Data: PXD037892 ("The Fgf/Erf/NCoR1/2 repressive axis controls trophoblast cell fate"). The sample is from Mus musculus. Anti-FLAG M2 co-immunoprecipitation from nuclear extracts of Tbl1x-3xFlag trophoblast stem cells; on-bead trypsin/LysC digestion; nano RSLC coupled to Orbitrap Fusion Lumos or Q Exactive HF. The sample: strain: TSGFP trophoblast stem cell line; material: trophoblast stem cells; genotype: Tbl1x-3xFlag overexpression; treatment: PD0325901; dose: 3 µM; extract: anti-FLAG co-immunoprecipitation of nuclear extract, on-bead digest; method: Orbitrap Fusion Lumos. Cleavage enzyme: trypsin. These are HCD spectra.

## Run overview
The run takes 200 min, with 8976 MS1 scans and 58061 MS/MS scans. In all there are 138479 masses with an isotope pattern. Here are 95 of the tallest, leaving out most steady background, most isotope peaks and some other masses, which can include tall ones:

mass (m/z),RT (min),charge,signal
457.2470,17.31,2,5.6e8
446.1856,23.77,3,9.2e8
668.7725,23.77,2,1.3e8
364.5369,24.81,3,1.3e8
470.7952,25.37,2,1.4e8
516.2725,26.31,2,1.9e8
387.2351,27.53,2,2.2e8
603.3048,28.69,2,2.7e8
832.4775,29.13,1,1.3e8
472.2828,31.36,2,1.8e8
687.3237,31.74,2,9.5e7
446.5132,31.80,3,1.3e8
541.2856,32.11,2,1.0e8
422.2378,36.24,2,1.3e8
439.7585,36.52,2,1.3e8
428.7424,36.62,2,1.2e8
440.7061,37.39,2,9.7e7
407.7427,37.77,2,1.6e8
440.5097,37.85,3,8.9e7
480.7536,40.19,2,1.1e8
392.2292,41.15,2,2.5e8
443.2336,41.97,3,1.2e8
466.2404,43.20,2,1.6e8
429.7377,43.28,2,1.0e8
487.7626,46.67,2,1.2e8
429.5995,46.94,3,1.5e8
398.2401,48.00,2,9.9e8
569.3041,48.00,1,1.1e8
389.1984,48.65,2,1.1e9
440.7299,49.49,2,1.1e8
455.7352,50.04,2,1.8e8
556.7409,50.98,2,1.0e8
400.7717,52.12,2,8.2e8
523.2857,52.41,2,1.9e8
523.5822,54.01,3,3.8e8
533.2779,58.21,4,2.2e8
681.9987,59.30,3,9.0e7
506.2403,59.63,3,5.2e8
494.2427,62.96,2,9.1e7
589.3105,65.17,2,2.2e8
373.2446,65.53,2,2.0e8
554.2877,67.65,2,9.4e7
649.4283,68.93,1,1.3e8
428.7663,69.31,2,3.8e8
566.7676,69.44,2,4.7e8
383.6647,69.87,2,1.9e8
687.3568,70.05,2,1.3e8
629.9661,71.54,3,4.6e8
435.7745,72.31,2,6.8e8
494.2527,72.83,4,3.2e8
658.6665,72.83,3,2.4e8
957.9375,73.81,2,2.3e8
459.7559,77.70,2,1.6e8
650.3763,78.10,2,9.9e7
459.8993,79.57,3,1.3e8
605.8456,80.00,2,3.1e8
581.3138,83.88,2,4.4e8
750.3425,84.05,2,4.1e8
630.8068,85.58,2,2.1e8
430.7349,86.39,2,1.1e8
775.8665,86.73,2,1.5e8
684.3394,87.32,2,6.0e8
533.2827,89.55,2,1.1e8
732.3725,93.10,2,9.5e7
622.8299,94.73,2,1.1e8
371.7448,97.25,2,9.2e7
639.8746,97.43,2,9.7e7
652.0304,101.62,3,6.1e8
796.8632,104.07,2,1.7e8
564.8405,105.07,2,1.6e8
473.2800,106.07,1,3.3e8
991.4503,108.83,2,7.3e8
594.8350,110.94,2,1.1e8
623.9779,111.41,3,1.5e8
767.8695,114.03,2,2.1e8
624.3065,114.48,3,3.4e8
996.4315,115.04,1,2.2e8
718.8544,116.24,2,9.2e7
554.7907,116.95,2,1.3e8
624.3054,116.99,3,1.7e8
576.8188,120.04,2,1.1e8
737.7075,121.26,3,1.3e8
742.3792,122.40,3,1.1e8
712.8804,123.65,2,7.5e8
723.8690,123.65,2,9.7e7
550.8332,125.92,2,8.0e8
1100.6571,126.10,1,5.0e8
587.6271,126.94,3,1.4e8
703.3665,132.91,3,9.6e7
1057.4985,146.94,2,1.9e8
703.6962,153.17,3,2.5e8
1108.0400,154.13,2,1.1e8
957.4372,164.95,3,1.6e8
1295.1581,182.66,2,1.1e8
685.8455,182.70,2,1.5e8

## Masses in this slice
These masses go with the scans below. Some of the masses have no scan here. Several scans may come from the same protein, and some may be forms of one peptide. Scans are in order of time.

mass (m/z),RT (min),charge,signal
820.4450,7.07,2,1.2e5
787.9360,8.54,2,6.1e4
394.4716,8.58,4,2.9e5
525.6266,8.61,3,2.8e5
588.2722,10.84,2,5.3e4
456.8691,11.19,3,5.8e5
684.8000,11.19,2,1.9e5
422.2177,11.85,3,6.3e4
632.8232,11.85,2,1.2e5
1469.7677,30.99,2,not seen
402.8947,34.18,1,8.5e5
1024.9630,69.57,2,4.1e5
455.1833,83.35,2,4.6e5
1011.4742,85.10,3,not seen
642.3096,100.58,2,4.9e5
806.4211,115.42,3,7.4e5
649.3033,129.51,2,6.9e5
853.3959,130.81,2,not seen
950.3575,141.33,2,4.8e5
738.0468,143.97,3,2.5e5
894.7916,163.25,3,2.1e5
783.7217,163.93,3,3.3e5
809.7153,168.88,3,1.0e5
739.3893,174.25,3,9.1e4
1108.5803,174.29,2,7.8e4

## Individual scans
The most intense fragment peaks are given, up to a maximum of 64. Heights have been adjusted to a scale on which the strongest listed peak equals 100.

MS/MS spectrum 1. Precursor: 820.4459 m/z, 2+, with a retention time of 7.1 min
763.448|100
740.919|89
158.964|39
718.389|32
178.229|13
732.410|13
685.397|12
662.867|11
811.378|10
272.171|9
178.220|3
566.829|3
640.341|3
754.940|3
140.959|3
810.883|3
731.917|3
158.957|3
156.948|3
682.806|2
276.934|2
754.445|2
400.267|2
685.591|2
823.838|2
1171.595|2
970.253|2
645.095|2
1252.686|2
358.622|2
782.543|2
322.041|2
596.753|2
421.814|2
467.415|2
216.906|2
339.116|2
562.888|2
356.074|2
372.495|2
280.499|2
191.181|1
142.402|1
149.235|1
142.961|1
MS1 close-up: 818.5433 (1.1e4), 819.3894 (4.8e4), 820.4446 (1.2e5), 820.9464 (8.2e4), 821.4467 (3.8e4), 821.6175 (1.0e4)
Sequence: no confident match

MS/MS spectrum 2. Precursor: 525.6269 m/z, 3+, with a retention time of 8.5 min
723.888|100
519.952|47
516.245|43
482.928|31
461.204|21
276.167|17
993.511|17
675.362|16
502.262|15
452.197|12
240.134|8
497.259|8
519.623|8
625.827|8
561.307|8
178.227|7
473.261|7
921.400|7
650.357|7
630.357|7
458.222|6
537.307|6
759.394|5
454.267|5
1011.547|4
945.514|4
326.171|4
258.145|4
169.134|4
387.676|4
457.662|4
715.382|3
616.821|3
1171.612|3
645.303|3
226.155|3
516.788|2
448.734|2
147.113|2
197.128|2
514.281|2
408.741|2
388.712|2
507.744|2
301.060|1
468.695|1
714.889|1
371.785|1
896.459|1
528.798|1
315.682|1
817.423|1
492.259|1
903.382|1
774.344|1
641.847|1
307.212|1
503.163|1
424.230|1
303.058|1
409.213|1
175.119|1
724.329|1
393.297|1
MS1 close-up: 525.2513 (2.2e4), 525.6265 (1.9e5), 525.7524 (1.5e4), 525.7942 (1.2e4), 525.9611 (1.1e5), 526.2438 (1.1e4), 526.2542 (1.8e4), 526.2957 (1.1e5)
Sequence: KPVEKPHEKPETR
Estimated confidence: very high, 99%
Peaks accounted for: 169.134 (int PV-CO); 175.119 (y1); 197.128 (int PV); 226.155 (b2); 240.134 (int EK-H2O); 258.145 (int EK); 276.167 (y2); 307.212 (b3-H2O); 315.682 (y5++); 326.171 (int PVE); 408.741 (b7++); 448.734 (y7++); 454.267 (b4); 473.261 (b8++); 482.928 (y12+++); 492.259 (int EKPH); 497.259 (y8++); 502.262 (y4); 519.623 (parent-H2O+++); 519.952 (parent-NH3+++); 528.798 (b9-NH3++); 537.307 (b9++); 561.307 (y9++); 616.821 (y10-H2O++); 625.827 (y10++); 630.357 (y5); 641.847 (b11-NH3++); 650.357 (b11++); 675.362 (y11++); 714.889 (y12-H2O++); 715.382 (y12-NH3++); 723.888 (y12++); 759.394 (y6); 896.459 (y7); 945.514 (b8); 993.511 (y8)

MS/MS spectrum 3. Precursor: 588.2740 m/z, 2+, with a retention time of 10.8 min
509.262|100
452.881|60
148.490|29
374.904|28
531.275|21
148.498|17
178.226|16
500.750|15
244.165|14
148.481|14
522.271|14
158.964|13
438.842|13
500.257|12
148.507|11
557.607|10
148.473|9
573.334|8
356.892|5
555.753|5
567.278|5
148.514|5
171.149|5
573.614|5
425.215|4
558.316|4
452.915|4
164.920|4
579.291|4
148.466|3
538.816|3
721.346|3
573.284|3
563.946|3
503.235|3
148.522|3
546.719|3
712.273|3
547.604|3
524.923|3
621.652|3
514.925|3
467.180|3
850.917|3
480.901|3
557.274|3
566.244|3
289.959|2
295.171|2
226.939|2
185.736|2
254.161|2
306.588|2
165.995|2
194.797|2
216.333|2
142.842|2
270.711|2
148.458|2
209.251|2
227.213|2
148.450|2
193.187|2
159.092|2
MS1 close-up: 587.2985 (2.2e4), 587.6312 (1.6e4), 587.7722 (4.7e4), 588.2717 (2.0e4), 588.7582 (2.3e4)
Sequence: none found

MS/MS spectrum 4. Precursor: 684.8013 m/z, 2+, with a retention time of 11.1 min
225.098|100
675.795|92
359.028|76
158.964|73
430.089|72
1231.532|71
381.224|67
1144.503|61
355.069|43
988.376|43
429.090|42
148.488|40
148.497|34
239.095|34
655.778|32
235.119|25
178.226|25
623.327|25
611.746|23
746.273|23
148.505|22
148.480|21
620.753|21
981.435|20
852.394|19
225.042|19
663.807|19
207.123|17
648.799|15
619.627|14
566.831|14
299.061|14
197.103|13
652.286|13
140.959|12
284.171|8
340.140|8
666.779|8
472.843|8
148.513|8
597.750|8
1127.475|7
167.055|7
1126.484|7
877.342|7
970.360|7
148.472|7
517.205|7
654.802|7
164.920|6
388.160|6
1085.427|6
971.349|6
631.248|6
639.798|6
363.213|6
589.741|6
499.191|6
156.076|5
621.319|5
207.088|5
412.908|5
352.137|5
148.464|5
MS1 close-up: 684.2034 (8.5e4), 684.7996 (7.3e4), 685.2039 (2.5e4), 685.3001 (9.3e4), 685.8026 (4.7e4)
Sequence: HSYENDGGQPHK
Estimated confidence: very high, 99%
Peaks accounted for: 197.103 (a2); 207.088 (b2-H2O); 207.123 (int PH-CO); 225.098 (b2); 235.119 (int PH); 284.171 (y2); 363.213 (y3-H2O); 381.224 (y3); 388.160 (b3); 499.191 (b4-H2O); 517.205 (b4); 611.746 (b11++); 623.327 (y6); 631.248 (b5); 675.795 (parent-H2O++); 746.273 (b6); 852.394 (y8); 970.360 (b9-H2O); 971.349 (b9-NH3); 981.435 (y9); 988.376 (b9); 1085.427 (b10); 1126.484 (y10-H2O); 1127.475 (y10-NH3); 1144.503 (y10); 1231.532 (y11)

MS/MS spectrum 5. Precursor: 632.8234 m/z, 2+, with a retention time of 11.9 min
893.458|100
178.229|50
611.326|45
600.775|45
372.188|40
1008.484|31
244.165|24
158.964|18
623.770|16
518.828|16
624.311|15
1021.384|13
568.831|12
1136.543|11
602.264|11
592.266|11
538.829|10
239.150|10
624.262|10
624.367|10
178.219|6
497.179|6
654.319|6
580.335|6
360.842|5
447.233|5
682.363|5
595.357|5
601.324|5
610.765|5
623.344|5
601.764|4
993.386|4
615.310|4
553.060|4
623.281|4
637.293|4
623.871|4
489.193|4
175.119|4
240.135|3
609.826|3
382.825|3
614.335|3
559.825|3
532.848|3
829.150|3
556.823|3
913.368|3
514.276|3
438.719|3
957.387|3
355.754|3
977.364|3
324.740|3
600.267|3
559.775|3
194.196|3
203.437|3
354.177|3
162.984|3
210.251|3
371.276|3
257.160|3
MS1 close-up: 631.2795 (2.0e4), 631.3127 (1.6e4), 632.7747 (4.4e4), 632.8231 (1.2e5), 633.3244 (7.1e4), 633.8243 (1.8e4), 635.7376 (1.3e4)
Sequence: KQDPNAPPQNR
Estimated confidence: very high, 99%
Peaks accounted for: 175.119 (y1); 239.150 (b2-H2O); 240.135 (b2-NH3); 257.160 (b2); 354.177 (b3-H2O); 372.188 (b3); 438.719 (y8-NH3++); 447.233 (y8++); 514.276 (y4); 559.775 (y10-H2O++); 611.326 (y5); 624.311 (parent-NH3++); 637.293 (b6-NH3); 654.319 (b6); 682.363 (y6); 893.458 (y8); 1008.484 (y9); 1136.543 (y10)

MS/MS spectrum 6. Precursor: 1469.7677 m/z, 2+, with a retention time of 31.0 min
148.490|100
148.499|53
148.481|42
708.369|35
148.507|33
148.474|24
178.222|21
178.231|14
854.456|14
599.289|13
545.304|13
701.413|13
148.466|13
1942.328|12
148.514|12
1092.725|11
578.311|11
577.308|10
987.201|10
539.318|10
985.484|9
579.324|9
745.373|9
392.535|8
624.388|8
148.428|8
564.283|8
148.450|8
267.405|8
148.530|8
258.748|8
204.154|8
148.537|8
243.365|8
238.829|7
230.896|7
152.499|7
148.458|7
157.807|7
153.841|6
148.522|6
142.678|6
Sequence: not identified

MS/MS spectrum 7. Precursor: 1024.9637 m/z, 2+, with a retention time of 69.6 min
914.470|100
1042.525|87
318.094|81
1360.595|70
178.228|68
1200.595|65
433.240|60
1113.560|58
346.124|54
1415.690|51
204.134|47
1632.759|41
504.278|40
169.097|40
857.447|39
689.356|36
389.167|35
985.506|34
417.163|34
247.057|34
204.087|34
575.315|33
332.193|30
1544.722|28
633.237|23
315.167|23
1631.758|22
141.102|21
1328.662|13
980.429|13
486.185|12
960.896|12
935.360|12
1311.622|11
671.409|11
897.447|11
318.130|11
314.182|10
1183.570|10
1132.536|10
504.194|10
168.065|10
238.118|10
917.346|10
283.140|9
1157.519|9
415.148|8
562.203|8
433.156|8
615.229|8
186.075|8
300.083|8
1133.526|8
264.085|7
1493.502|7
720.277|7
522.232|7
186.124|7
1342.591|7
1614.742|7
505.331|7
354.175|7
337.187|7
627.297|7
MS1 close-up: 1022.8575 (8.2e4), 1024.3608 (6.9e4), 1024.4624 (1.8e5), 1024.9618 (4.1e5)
Sequence: APC[Methylthio]VSESQSAGAGPANAATQGK with an M+1 precursor
Estimated confidence: very high, 99%
Peaks accounted for: 141.102 (a2); 169.097 (b2); 186.124 (y2-H2O); 204.134 (y2); 247.057 (int PC[Methylthio]); 283.140 (int PAN); 300.083 (b3-H2O); 314.182 (y3-H2O); 315.167 (y3-NH3); 318.094 (b3); 332.193 (y3); 346.124 (int PC[Methylthio]V); 354.175 (int PANA); 389.167 (a4); 417.163 (b4); 433.156 (int PC[Methylthio]VS); 433.240 (y4); 486.185 (b5-H2O); 504.194 (b5); 504.278 (y5); 562.203 (int PC[Methylthio]VSE); 575.315 (y6); 615.229 (b6-H2O); 633.237 (b6); 689.356 (y7); 857.447 (y9); 897.447 (y10-NH3); 914.470 (y10); 917.346 (b9-H2O); 935.360 (b9); 980.429 (y21-NH3++); 985.506 (y11); 1042.525 (y12); 1113.560 (y13); 1183.570 (y14-NH3); 1200.595 (y14); 1311.622 (y15-NH3); 1328.662 (y15); 1415.690 (y16); 1544.722 (y17); 1614.742 (y18-NH3); 1631.758 (y18); 1632.759 (y18 isotope)

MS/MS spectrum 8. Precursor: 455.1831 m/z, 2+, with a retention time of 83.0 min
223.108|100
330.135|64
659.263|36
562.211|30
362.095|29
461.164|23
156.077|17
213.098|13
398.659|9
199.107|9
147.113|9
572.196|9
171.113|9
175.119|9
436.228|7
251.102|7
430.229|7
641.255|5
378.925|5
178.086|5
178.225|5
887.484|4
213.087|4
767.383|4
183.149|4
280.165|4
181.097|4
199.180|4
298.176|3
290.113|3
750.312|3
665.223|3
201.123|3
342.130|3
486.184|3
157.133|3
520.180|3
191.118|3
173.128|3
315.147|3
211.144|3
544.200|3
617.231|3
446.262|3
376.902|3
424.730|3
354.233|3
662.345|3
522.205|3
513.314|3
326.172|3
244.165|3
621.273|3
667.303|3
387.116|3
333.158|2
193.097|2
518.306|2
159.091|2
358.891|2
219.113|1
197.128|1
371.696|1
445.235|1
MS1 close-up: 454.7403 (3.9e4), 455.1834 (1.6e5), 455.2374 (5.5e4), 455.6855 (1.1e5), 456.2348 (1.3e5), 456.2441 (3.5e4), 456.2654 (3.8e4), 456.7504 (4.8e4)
Sequence: not identified

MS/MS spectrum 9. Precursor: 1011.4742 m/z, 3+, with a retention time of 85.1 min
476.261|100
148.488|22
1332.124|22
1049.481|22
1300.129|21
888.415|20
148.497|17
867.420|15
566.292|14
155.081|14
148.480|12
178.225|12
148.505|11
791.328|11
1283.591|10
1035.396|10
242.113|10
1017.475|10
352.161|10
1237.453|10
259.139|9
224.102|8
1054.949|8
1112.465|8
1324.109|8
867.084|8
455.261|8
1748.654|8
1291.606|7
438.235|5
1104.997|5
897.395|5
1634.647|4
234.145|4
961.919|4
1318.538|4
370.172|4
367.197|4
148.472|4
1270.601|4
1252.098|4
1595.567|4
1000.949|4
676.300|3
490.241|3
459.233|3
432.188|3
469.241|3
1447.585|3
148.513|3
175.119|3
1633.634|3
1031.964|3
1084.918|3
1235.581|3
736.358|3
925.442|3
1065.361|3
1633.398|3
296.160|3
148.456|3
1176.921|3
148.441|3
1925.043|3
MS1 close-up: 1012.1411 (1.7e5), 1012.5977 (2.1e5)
Sequence: GPSQPPTAAQPSGPVNM[Oxidation]EETRPEGGYFSK
Estimated confidence: high, 90%
Peaks accounted for: 155.081 (b2); 224.102 (b3-H2O); 234.145 (y2); 242.113 (b3); 296.160 (int PPT); 352.161 (b4-H2O); 367.197 (int PPTA); 370.172 (b4); 438.235 (int PPTAA); 469.241 (int PTAAQ); 566.292 (int PPTAAQ); 736.358 (b8); 1000.949 (y18++); 1017.475 (y19-CH4SO++); 1049.481 (y19++); 1104.997 (y20-NH3++); 1270.601 (y11); 1283.591 (y24++); 1300.129 (y25-CH4SO++); 1332.124 (y25++)

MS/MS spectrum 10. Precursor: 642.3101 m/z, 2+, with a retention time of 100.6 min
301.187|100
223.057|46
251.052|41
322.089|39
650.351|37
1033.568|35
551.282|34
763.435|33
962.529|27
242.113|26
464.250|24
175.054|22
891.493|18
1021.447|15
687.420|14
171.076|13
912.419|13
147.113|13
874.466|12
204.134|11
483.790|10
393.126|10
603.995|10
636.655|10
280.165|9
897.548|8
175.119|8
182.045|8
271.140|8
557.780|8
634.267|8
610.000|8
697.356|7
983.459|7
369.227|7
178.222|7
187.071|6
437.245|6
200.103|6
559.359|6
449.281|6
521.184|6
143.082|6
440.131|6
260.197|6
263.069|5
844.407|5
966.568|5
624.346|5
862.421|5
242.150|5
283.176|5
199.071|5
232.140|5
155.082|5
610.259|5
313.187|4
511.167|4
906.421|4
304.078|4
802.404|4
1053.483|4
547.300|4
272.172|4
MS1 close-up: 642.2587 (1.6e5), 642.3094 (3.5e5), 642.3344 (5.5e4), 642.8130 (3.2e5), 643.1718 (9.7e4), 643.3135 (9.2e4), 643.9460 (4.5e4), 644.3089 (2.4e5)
Sequence: TC[Methylthio]AAQLVSYPGK
Estimated confidence: very high, 99%
Peaks accounted for: 143.082 (int AA); 147.113 (y1); 155.082 (int PG); 200.103 (int AQ); 204.134 (y2); 223.057 (a2); 242.150 (int QL); 251.052 (b2); 271.140 (int AAQ); 283.176 (y3-H2O); 301.187 (y3); 304.078 (b3-H2O); 313.187 (int AQL); 322.089 (b3); 393.126 (b4); 437.245 (y8-H2O++); 464.250 (y4); 521.184 (b5); 551.282 (y5); 634.267 (b6); 650.351 (y6); 763.435 (y7); 874.466 (y8-NH3); 891.493 (y8); 962.529 (y9); 1033.568 (y10)

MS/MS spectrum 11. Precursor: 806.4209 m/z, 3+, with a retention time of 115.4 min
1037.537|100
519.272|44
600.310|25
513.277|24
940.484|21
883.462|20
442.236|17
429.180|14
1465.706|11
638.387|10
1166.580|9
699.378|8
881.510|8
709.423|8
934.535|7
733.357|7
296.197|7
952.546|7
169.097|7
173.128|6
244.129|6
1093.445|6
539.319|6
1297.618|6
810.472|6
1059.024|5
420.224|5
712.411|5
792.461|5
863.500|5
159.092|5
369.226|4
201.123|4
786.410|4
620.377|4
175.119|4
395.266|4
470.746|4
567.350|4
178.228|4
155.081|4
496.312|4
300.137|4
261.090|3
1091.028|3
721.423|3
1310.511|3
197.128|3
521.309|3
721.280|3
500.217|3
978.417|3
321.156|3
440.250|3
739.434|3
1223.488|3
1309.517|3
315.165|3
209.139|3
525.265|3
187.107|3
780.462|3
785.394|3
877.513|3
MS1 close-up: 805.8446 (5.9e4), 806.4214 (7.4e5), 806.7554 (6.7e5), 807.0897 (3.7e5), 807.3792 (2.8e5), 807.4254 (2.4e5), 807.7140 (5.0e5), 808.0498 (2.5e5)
Sequence: AATPVVVTAAAPAMEPGPSVSPGPSR
Estimated confidence: very high, 99%
Peaks accounted for: 155.081 (int PG); 169.097 (int AP); 173.128 (int VT-CO); 175.119 (y1); 187.107 (int SV); 197.128 (int PV); 201.123 (int VT); 244.129 (b3); 261.090 (int ME); 296.197 (int PVV); 300.137 (int PAM); 315.165 (int TAAA); 395.266 (int PVVV); 429.180 (int PAME); 440.250 (b5); 442.236 (y9++); 470.746 (y10++); 496.312 (int PVVVT); 513.277 (y5); 519.272 (y11++); 521.309 (b6-H2O); 525.265 (int PGPSVS); 539.319 (b6); 567.350 (int PVVVTA); 600.310 (y6); 620.377 (b7-H2O); 638.387 (b7); 699.378 (y7); 721.423 (b8-H2O); 733.357 (y15++); 739.434 (b8); 786.410 (y8); 792.461 (b9-H2O); 810.472 (b9); 863.500 (b10-H2O); 881.510 (b10); 883.462 (y9); 934.535 (b11-H2O); 940.484 (y10); 952.546 (b11); 1037.537 (y11); 1166.580 (y12); 1297.618 (y13); 1465.706 (y15)

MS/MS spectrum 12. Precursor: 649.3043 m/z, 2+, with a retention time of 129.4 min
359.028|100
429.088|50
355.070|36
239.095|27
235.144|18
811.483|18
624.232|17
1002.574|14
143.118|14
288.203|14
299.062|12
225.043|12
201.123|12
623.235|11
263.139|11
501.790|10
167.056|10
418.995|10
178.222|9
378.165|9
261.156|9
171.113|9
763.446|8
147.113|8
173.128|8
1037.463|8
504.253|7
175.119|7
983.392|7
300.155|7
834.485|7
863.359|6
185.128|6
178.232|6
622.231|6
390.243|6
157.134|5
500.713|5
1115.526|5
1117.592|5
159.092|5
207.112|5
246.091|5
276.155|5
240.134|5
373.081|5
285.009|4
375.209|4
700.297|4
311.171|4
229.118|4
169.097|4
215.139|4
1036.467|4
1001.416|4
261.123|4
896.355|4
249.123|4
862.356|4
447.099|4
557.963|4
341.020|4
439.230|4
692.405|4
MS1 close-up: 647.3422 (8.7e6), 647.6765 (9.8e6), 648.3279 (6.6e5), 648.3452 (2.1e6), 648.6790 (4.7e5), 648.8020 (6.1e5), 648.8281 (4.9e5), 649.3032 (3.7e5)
Sequence: no peptide assigned

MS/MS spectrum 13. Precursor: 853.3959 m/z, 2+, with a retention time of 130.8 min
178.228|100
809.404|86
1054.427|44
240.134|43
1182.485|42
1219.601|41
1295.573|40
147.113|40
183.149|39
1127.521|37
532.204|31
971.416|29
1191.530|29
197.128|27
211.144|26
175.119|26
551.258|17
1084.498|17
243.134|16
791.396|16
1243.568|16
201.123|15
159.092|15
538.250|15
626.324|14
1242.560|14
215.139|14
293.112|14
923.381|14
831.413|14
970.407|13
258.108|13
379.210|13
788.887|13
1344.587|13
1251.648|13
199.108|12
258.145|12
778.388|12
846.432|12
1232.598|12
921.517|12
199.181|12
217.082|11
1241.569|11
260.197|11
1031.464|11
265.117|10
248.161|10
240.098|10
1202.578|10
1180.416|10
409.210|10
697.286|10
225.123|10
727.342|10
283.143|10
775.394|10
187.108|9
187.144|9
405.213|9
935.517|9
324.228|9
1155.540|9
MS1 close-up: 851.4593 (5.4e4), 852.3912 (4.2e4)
Sequence: EAPILQMEQN[Deamidated]GDFGR
Estimated confidence: high, 95%
Peaks accounted for: 175.119 (y1); 379.210 (y3); 551.258 (y5); 923.381 (y8); 1054.427 (y9); 1155.540 (b10); 1182.485 (y10); 1295.573 (y11)

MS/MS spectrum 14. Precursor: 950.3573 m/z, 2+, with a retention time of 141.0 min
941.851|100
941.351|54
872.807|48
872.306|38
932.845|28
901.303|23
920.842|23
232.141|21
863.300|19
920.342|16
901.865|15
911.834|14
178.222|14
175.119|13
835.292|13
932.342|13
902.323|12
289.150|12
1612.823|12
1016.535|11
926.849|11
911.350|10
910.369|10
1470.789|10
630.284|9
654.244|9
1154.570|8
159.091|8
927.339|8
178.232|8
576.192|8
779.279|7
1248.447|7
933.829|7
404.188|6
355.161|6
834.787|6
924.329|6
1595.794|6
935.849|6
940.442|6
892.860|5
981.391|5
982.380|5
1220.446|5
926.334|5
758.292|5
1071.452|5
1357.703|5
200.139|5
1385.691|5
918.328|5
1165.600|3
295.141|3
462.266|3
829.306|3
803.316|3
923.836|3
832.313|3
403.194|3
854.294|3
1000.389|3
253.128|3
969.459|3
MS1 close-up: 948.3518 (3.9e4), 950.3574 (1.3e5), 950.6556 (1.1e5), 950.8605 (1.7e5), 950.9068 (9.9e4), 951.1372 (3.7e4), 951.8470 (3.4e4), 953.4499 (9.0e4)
Sequence: no confident match

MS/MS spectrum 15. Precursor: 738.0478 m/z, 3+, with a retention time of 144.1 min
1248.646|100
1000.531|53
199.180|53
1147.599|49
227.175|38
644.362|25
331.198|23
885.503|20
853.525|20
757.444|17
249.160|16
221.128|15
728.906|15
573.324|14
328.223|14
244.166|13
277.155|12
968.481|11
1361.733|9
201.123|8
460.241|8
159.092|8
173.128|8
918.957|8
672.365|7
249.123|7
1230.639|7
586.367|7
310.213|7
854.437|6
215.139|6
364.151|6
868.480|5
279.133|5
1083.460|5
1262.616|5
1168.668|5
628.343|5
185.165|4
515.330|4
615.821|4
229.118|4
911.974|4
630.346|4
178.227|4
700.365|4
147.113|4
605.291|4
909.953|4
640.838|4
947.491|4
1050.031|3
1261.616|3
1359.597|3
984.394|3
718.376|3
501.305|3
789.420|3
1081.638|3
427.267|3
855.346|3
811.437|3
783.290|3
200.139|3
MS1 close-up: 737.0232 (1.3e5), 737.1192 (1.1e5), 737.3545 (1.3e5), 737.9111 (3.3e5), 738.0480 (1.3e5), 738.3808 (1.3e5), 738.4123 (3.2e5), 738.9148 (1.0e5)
Sequence: LYVETEDGHSIDPGLAGLLGR
Estimated confidence: high, 90%
Peaks accounted for: 249.160 (a2); 277.155 (b2); 427.267 (y9++); 515.330 (y5); 586.367 (y6); 644.362 (y13-H2O++); 853.525 (y9); 854.437 (y17++); 909.953 (y18-H2O++); 918.957 (y18++); 1050.031 (y20++); 1081.638 (y11); 1168.668 (y12); 1359.597 (b12)
Probably mixed in: ILTFDQLALESPK [z=2] - 147.113 (y1); 227.175 (b2); 244.166 (y2); 328.223 (b3); 331.198 (y3); 460.241 (y4); 573.324 (y5); 718.376 (b6); 757.444 (y7); 885.503 (y8); 1000.531 (y9); 1147.599 (y10); 1248.646 (y11); 1361.733 (y12)

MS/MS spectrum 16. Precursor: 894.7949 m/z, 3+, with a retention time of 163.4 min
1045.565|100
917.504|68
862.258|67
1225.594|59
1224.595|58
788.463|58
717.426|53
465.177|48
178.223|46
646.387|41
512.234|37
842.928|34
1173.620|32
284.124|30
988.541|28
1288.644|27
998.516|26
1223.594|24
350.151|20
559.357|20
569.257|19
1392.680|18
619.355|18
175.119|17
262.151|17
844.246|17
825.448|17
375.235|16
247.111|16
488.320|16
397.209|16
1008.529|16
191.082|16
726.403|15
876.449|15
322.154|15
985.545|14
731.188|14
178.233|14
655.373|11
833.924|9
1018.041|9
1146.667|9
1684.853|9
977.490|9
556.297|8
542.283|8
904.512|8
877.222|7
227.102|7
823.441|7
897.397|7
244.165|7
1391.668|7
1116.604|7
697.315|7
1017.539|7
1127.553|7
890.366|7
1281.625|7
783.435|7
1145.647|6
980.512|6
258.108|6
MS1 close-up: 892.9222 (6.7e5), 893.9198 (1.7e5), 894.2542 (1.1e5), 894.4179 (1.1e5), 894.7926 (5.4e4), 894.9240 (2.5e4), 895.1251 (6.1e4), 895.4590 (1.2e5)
Sequence: LLEEAVAGSGAPGELDGAGAEAASALLSR
Estimated confidence: very high, 99%
Peaks accounted for: 175.119 (y1); 258.108 (int GAE); 262.151 (y2); 284.124 (int PGE); 375.235 (y3); 397.209 (int PGEL); 488.320 (y4); 512.234 (int PGELD); 556.297 (b5); 559.357 (y5); 569.257 (int PGELDG); 646.387 (y6); 655.373 (b6); 717.426 (y7); 726.403 (b7); 788.463 (y8); 833.924 (y18-H2O++); 842.928 (y18++); 917.504 (y9); 980.512 (b11-H2O); 988.541 (y10); 998.516 (b11); 1045.565 (y11); 1116.604 (y12); 1173.620 (y13); 1281.625 (b14); 1288.644 (y14); 1684.853 (y18)

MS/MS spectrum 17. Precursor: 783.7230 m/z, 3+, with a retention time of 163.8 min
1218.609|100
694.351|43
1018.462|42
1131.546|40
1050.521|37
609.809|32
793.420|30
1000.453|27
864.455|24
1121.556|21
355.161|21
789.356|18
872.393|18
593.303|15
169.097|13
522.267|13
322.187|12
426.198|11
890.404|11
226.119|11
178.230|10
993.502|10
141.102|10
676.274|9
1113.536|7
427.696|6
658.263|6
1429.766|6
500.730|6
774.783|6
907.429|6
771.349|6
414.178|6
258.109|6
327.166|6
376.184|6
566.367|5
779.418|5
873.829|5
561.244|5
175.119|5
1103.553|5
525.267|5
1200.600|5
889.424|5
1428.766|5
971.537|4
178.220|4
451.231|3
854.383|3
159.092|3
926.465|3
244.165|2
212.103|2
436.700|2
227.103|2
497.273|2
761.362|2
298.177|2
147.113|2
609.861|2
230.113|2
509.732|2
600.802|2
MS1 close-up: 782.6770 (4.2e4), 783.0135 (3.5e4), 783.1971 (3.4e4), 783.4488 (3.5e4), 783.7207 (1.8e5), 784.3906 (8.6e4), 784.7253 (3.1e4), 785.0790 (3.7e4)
Sequence: EFHFDLTQIPAGEAVTAAEFR
Estimated confidence: very high, 99%
Peaks accounted for: 141.102 (int PA-CO); 169.097 (int PA); 175.119 (y1); 212.103 (int TQ-H2O); 226.119 (y3++); 230.113 (int TQ); 258.109 (int AGE); 322.187 (y2); 355.161 (int PAGE); 376.184 (int FDL); 414.178 (b3); 426.198 (int PAGEA); 436.700 (b7-H2O++); 451.231 (y3); 500.730 (b8-H2O++); 509.732 (b8++); 522.267 (y4); 525.267 (int PAGEAV); 561.244 (b4); 593.303 (y5); 600.802 (y12-H2O++); 609.809 (y12++); 658.263 (b5-H2O); 676.274 (b5); 694.351 (y6); 761.362 (a6); 771.349 (b6-H2O); 789.356 (b6); 793.420 (y7); 864.455 (y8); 872.393 (b7-H2O); 890.404 (b7); 993.502 (y9); 1000.453 (b8-H2O); 1018.462 (b8); 1050.521 (y10); 1103.553 (y11-H2O); 1113.536 (b9-H2O); 1121.556 (y11); 1131.546 (b9); 1200.600 (y12-H2O); 1218.609 (y12)

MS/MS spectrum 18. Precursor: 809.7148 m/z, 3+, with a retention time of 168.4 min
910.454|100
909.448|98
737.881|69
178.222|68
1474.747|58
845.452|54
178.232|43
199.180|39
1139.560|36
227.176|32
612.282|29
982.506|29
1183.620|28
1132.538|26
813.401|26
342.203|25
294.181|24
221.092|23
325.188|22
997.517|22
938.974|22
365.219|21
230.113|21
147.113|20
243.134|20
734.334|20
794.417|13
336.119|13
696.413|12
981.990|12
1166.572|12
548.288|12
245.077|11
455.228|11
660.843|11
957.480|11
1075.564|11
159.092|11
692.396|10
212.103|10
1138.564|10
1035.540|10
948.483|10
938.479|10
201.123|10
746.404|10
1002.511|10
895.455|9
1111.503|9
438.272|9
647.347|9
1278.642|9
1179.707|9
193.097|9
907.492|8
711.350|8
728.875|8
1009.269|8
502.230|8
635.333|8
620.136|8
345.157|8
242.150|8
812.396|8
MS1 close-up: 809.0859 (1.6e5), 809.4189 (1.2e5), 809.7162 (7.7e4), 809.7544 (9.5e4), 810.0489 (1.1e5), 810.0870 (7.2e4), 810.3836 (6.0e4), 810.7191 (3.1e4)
Sequence: YGDESSNSLPGHSVALC[Methylthio]LSVAFK
Estimated confidence: very high, 99%
Peaks accounted for: 147.113 (y1); 193.097 (a2); 221.092 (b2); 294.181 (y2); 336.119 (b3); 365.219 (y3); 455.228 (y8-NH3++); 660.843 (y12++); 728.875 (y14-H2O++); 737.881 (y14++); 794.417 (y15++); 813.401 (y7); 909.448 (y8-NH3); 910.454 (y8-NH3 isotope); 938.479 (y18++); 938.974 (y18++ isotope); 981.990 (y19++); 997.517 (y9); 1132.538 (y22++); 1183.620 (y11); 1474.747 (y14)
Probably mixed in: LLDFGSLSNLQVTQPTVGM[Oxidation]NFK [z=3] - 227.176 (b2); 342.203 (b3); 612.282 (y5); 711.350 (y6); 746.404 (b7); 812.396 (y7); 1138.564 (y10)

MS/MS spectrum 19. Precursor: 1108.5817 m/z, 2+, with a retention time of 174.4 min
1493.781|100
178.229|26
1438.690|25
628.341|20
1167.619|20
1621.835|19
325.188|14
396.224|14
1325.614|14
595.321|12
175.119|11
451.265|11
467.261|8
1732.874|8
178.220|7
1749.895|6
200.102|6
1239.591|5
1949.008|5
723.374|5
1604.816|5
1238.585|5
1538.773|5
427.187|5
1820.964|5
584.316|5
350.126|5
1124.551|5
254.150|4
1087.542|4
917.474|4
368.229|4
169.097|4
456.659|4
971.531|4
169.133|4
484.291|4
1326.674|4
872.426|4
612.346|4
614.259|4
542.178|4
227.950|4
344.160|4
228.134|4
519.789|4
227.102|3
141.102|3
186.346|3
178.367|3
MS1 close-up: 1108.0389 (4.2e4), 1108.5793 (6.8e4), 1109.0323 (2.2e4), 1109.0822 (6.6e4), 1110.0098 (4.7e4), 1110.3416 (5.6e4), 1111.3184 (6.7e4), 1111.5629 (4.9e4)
Sequence: APVGAAQQPASAPLFMLDLYR
Estimated confidence: very high, 99%
Peaks accounted for: 141.102 (a2); 169.097 (b2); 175.119 (y1); 200.102 (int AQ); 228.134 (int VGA); 254.150 (int PVG); 325.188 (b4); 368.229 (a5); 396.224 (b5); 451.265 (y3); 467.261 (b6); 595.321 (b7); 723.374 (b8); 1167.619 (y9); 1493.781 (y13); 1604.816 (y14-NH3); 1621.835 (y14); 1732.874 (y15-NH3); 1749.895 (y15); 1949.008 (y18)

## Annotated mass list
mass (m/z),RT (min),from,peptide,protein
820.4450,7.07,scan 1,not assigned,-
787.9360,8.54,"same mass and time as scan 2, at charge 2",KPVEKPHEKPETR,Larp4
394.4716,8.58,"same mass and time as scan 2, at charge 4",KPVEKPHEKPETR,Larp4
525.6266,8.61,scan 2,KPVEKPHEKPETR,Larp4
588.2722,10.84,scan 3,not assigned,-
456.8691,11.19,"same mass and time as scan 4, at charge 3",HSYENDGGQPHK,Ncbp1
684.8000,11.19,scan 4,HSYENDGGQPHK,Ncbp1
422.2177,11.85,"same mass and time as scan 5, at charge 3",KQDPNAPPQNR,Taf5
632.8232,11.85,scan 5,KQDPNAPPQNR,Taf5
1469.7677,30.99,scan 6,not assigned,-
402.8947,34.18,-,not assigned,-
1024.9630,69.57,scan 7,APC[Methylthio]VSESQSAGAGPANAATQGK with an M+1 precursor,Pakap
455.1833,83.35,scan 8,not assigned,-
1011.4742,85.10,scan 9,GPSQPPTAAQPSGPVNM[Oxidation]EETRPEGGYFSK,Pakap
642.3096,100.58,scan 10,TC[Methylthio]AAQLVSYPGK,Ncbp1
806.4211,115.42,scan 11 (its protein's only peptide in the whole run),AATPVVVTAAAPAMEPGPSVSPGPSR,Trim35 (rests on one peptide)
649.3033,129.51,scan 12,not assigned,-
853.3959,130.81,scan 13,EAPILQMEQN[Deamidated]GDFGR,Larp4
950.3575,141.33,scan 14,not assigned,-
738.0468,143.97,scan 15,LYVETEDGHSIDPGLAGLLGR,Bmp8b
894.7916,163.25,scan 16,LLEEAVAGSGAPGELDGAGAEAASALLSR,Taf5
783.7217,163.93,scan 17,EFHFDLTQIPAGEAVTAAEFR,Bmp8b (or a close relative)
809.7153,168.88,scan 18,YGDESSNSLPGHSVALC[Methylthio]LSVAFK,Ncbp1
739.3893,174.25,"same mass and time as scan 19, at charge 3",APVGAAQQPASAPLFMLDLYR,Bmp8b
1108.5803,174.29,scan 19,APVGAAQQPASAPLFMLDLYR,Bmp8b

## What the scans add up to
- Scans 2 and 13: 2 peptides of La-related protein 4 (Larp4, Q8BWW4). These scans cover residues 424-438 and 654-666 of its 719 residues.
- Scans 4, 10 and 18: 3 peptides of Nuclear cap-binding protein subunit 1 (Ncbp1, Q3UYV9). These scans cover residues 6-17, 331-342 and 487-509 of its 790 residues.
- Scans 5 and 16: 2 peptides of Transcription initiation factor TFIID subunit 5 (Taf5, Q8C092). These scans cover residues 123-151 and 417-427 of its 801 residues.
- Scans 7 and 9: 2 peptides of PALM2-AKAP2 fusion protein (Pakap, O54931). These scans cover residues 610-631 and 871-899 of its 1089 residues.
- Scans 15, 17 and 19: 3 peptides of Bone morphogenetic protein 8B (Bmp8b, P55105). These scans cover residues 61-81, 124-144 and 215-235 of its 399 residues. 1 of the peptides could also come from a close relative.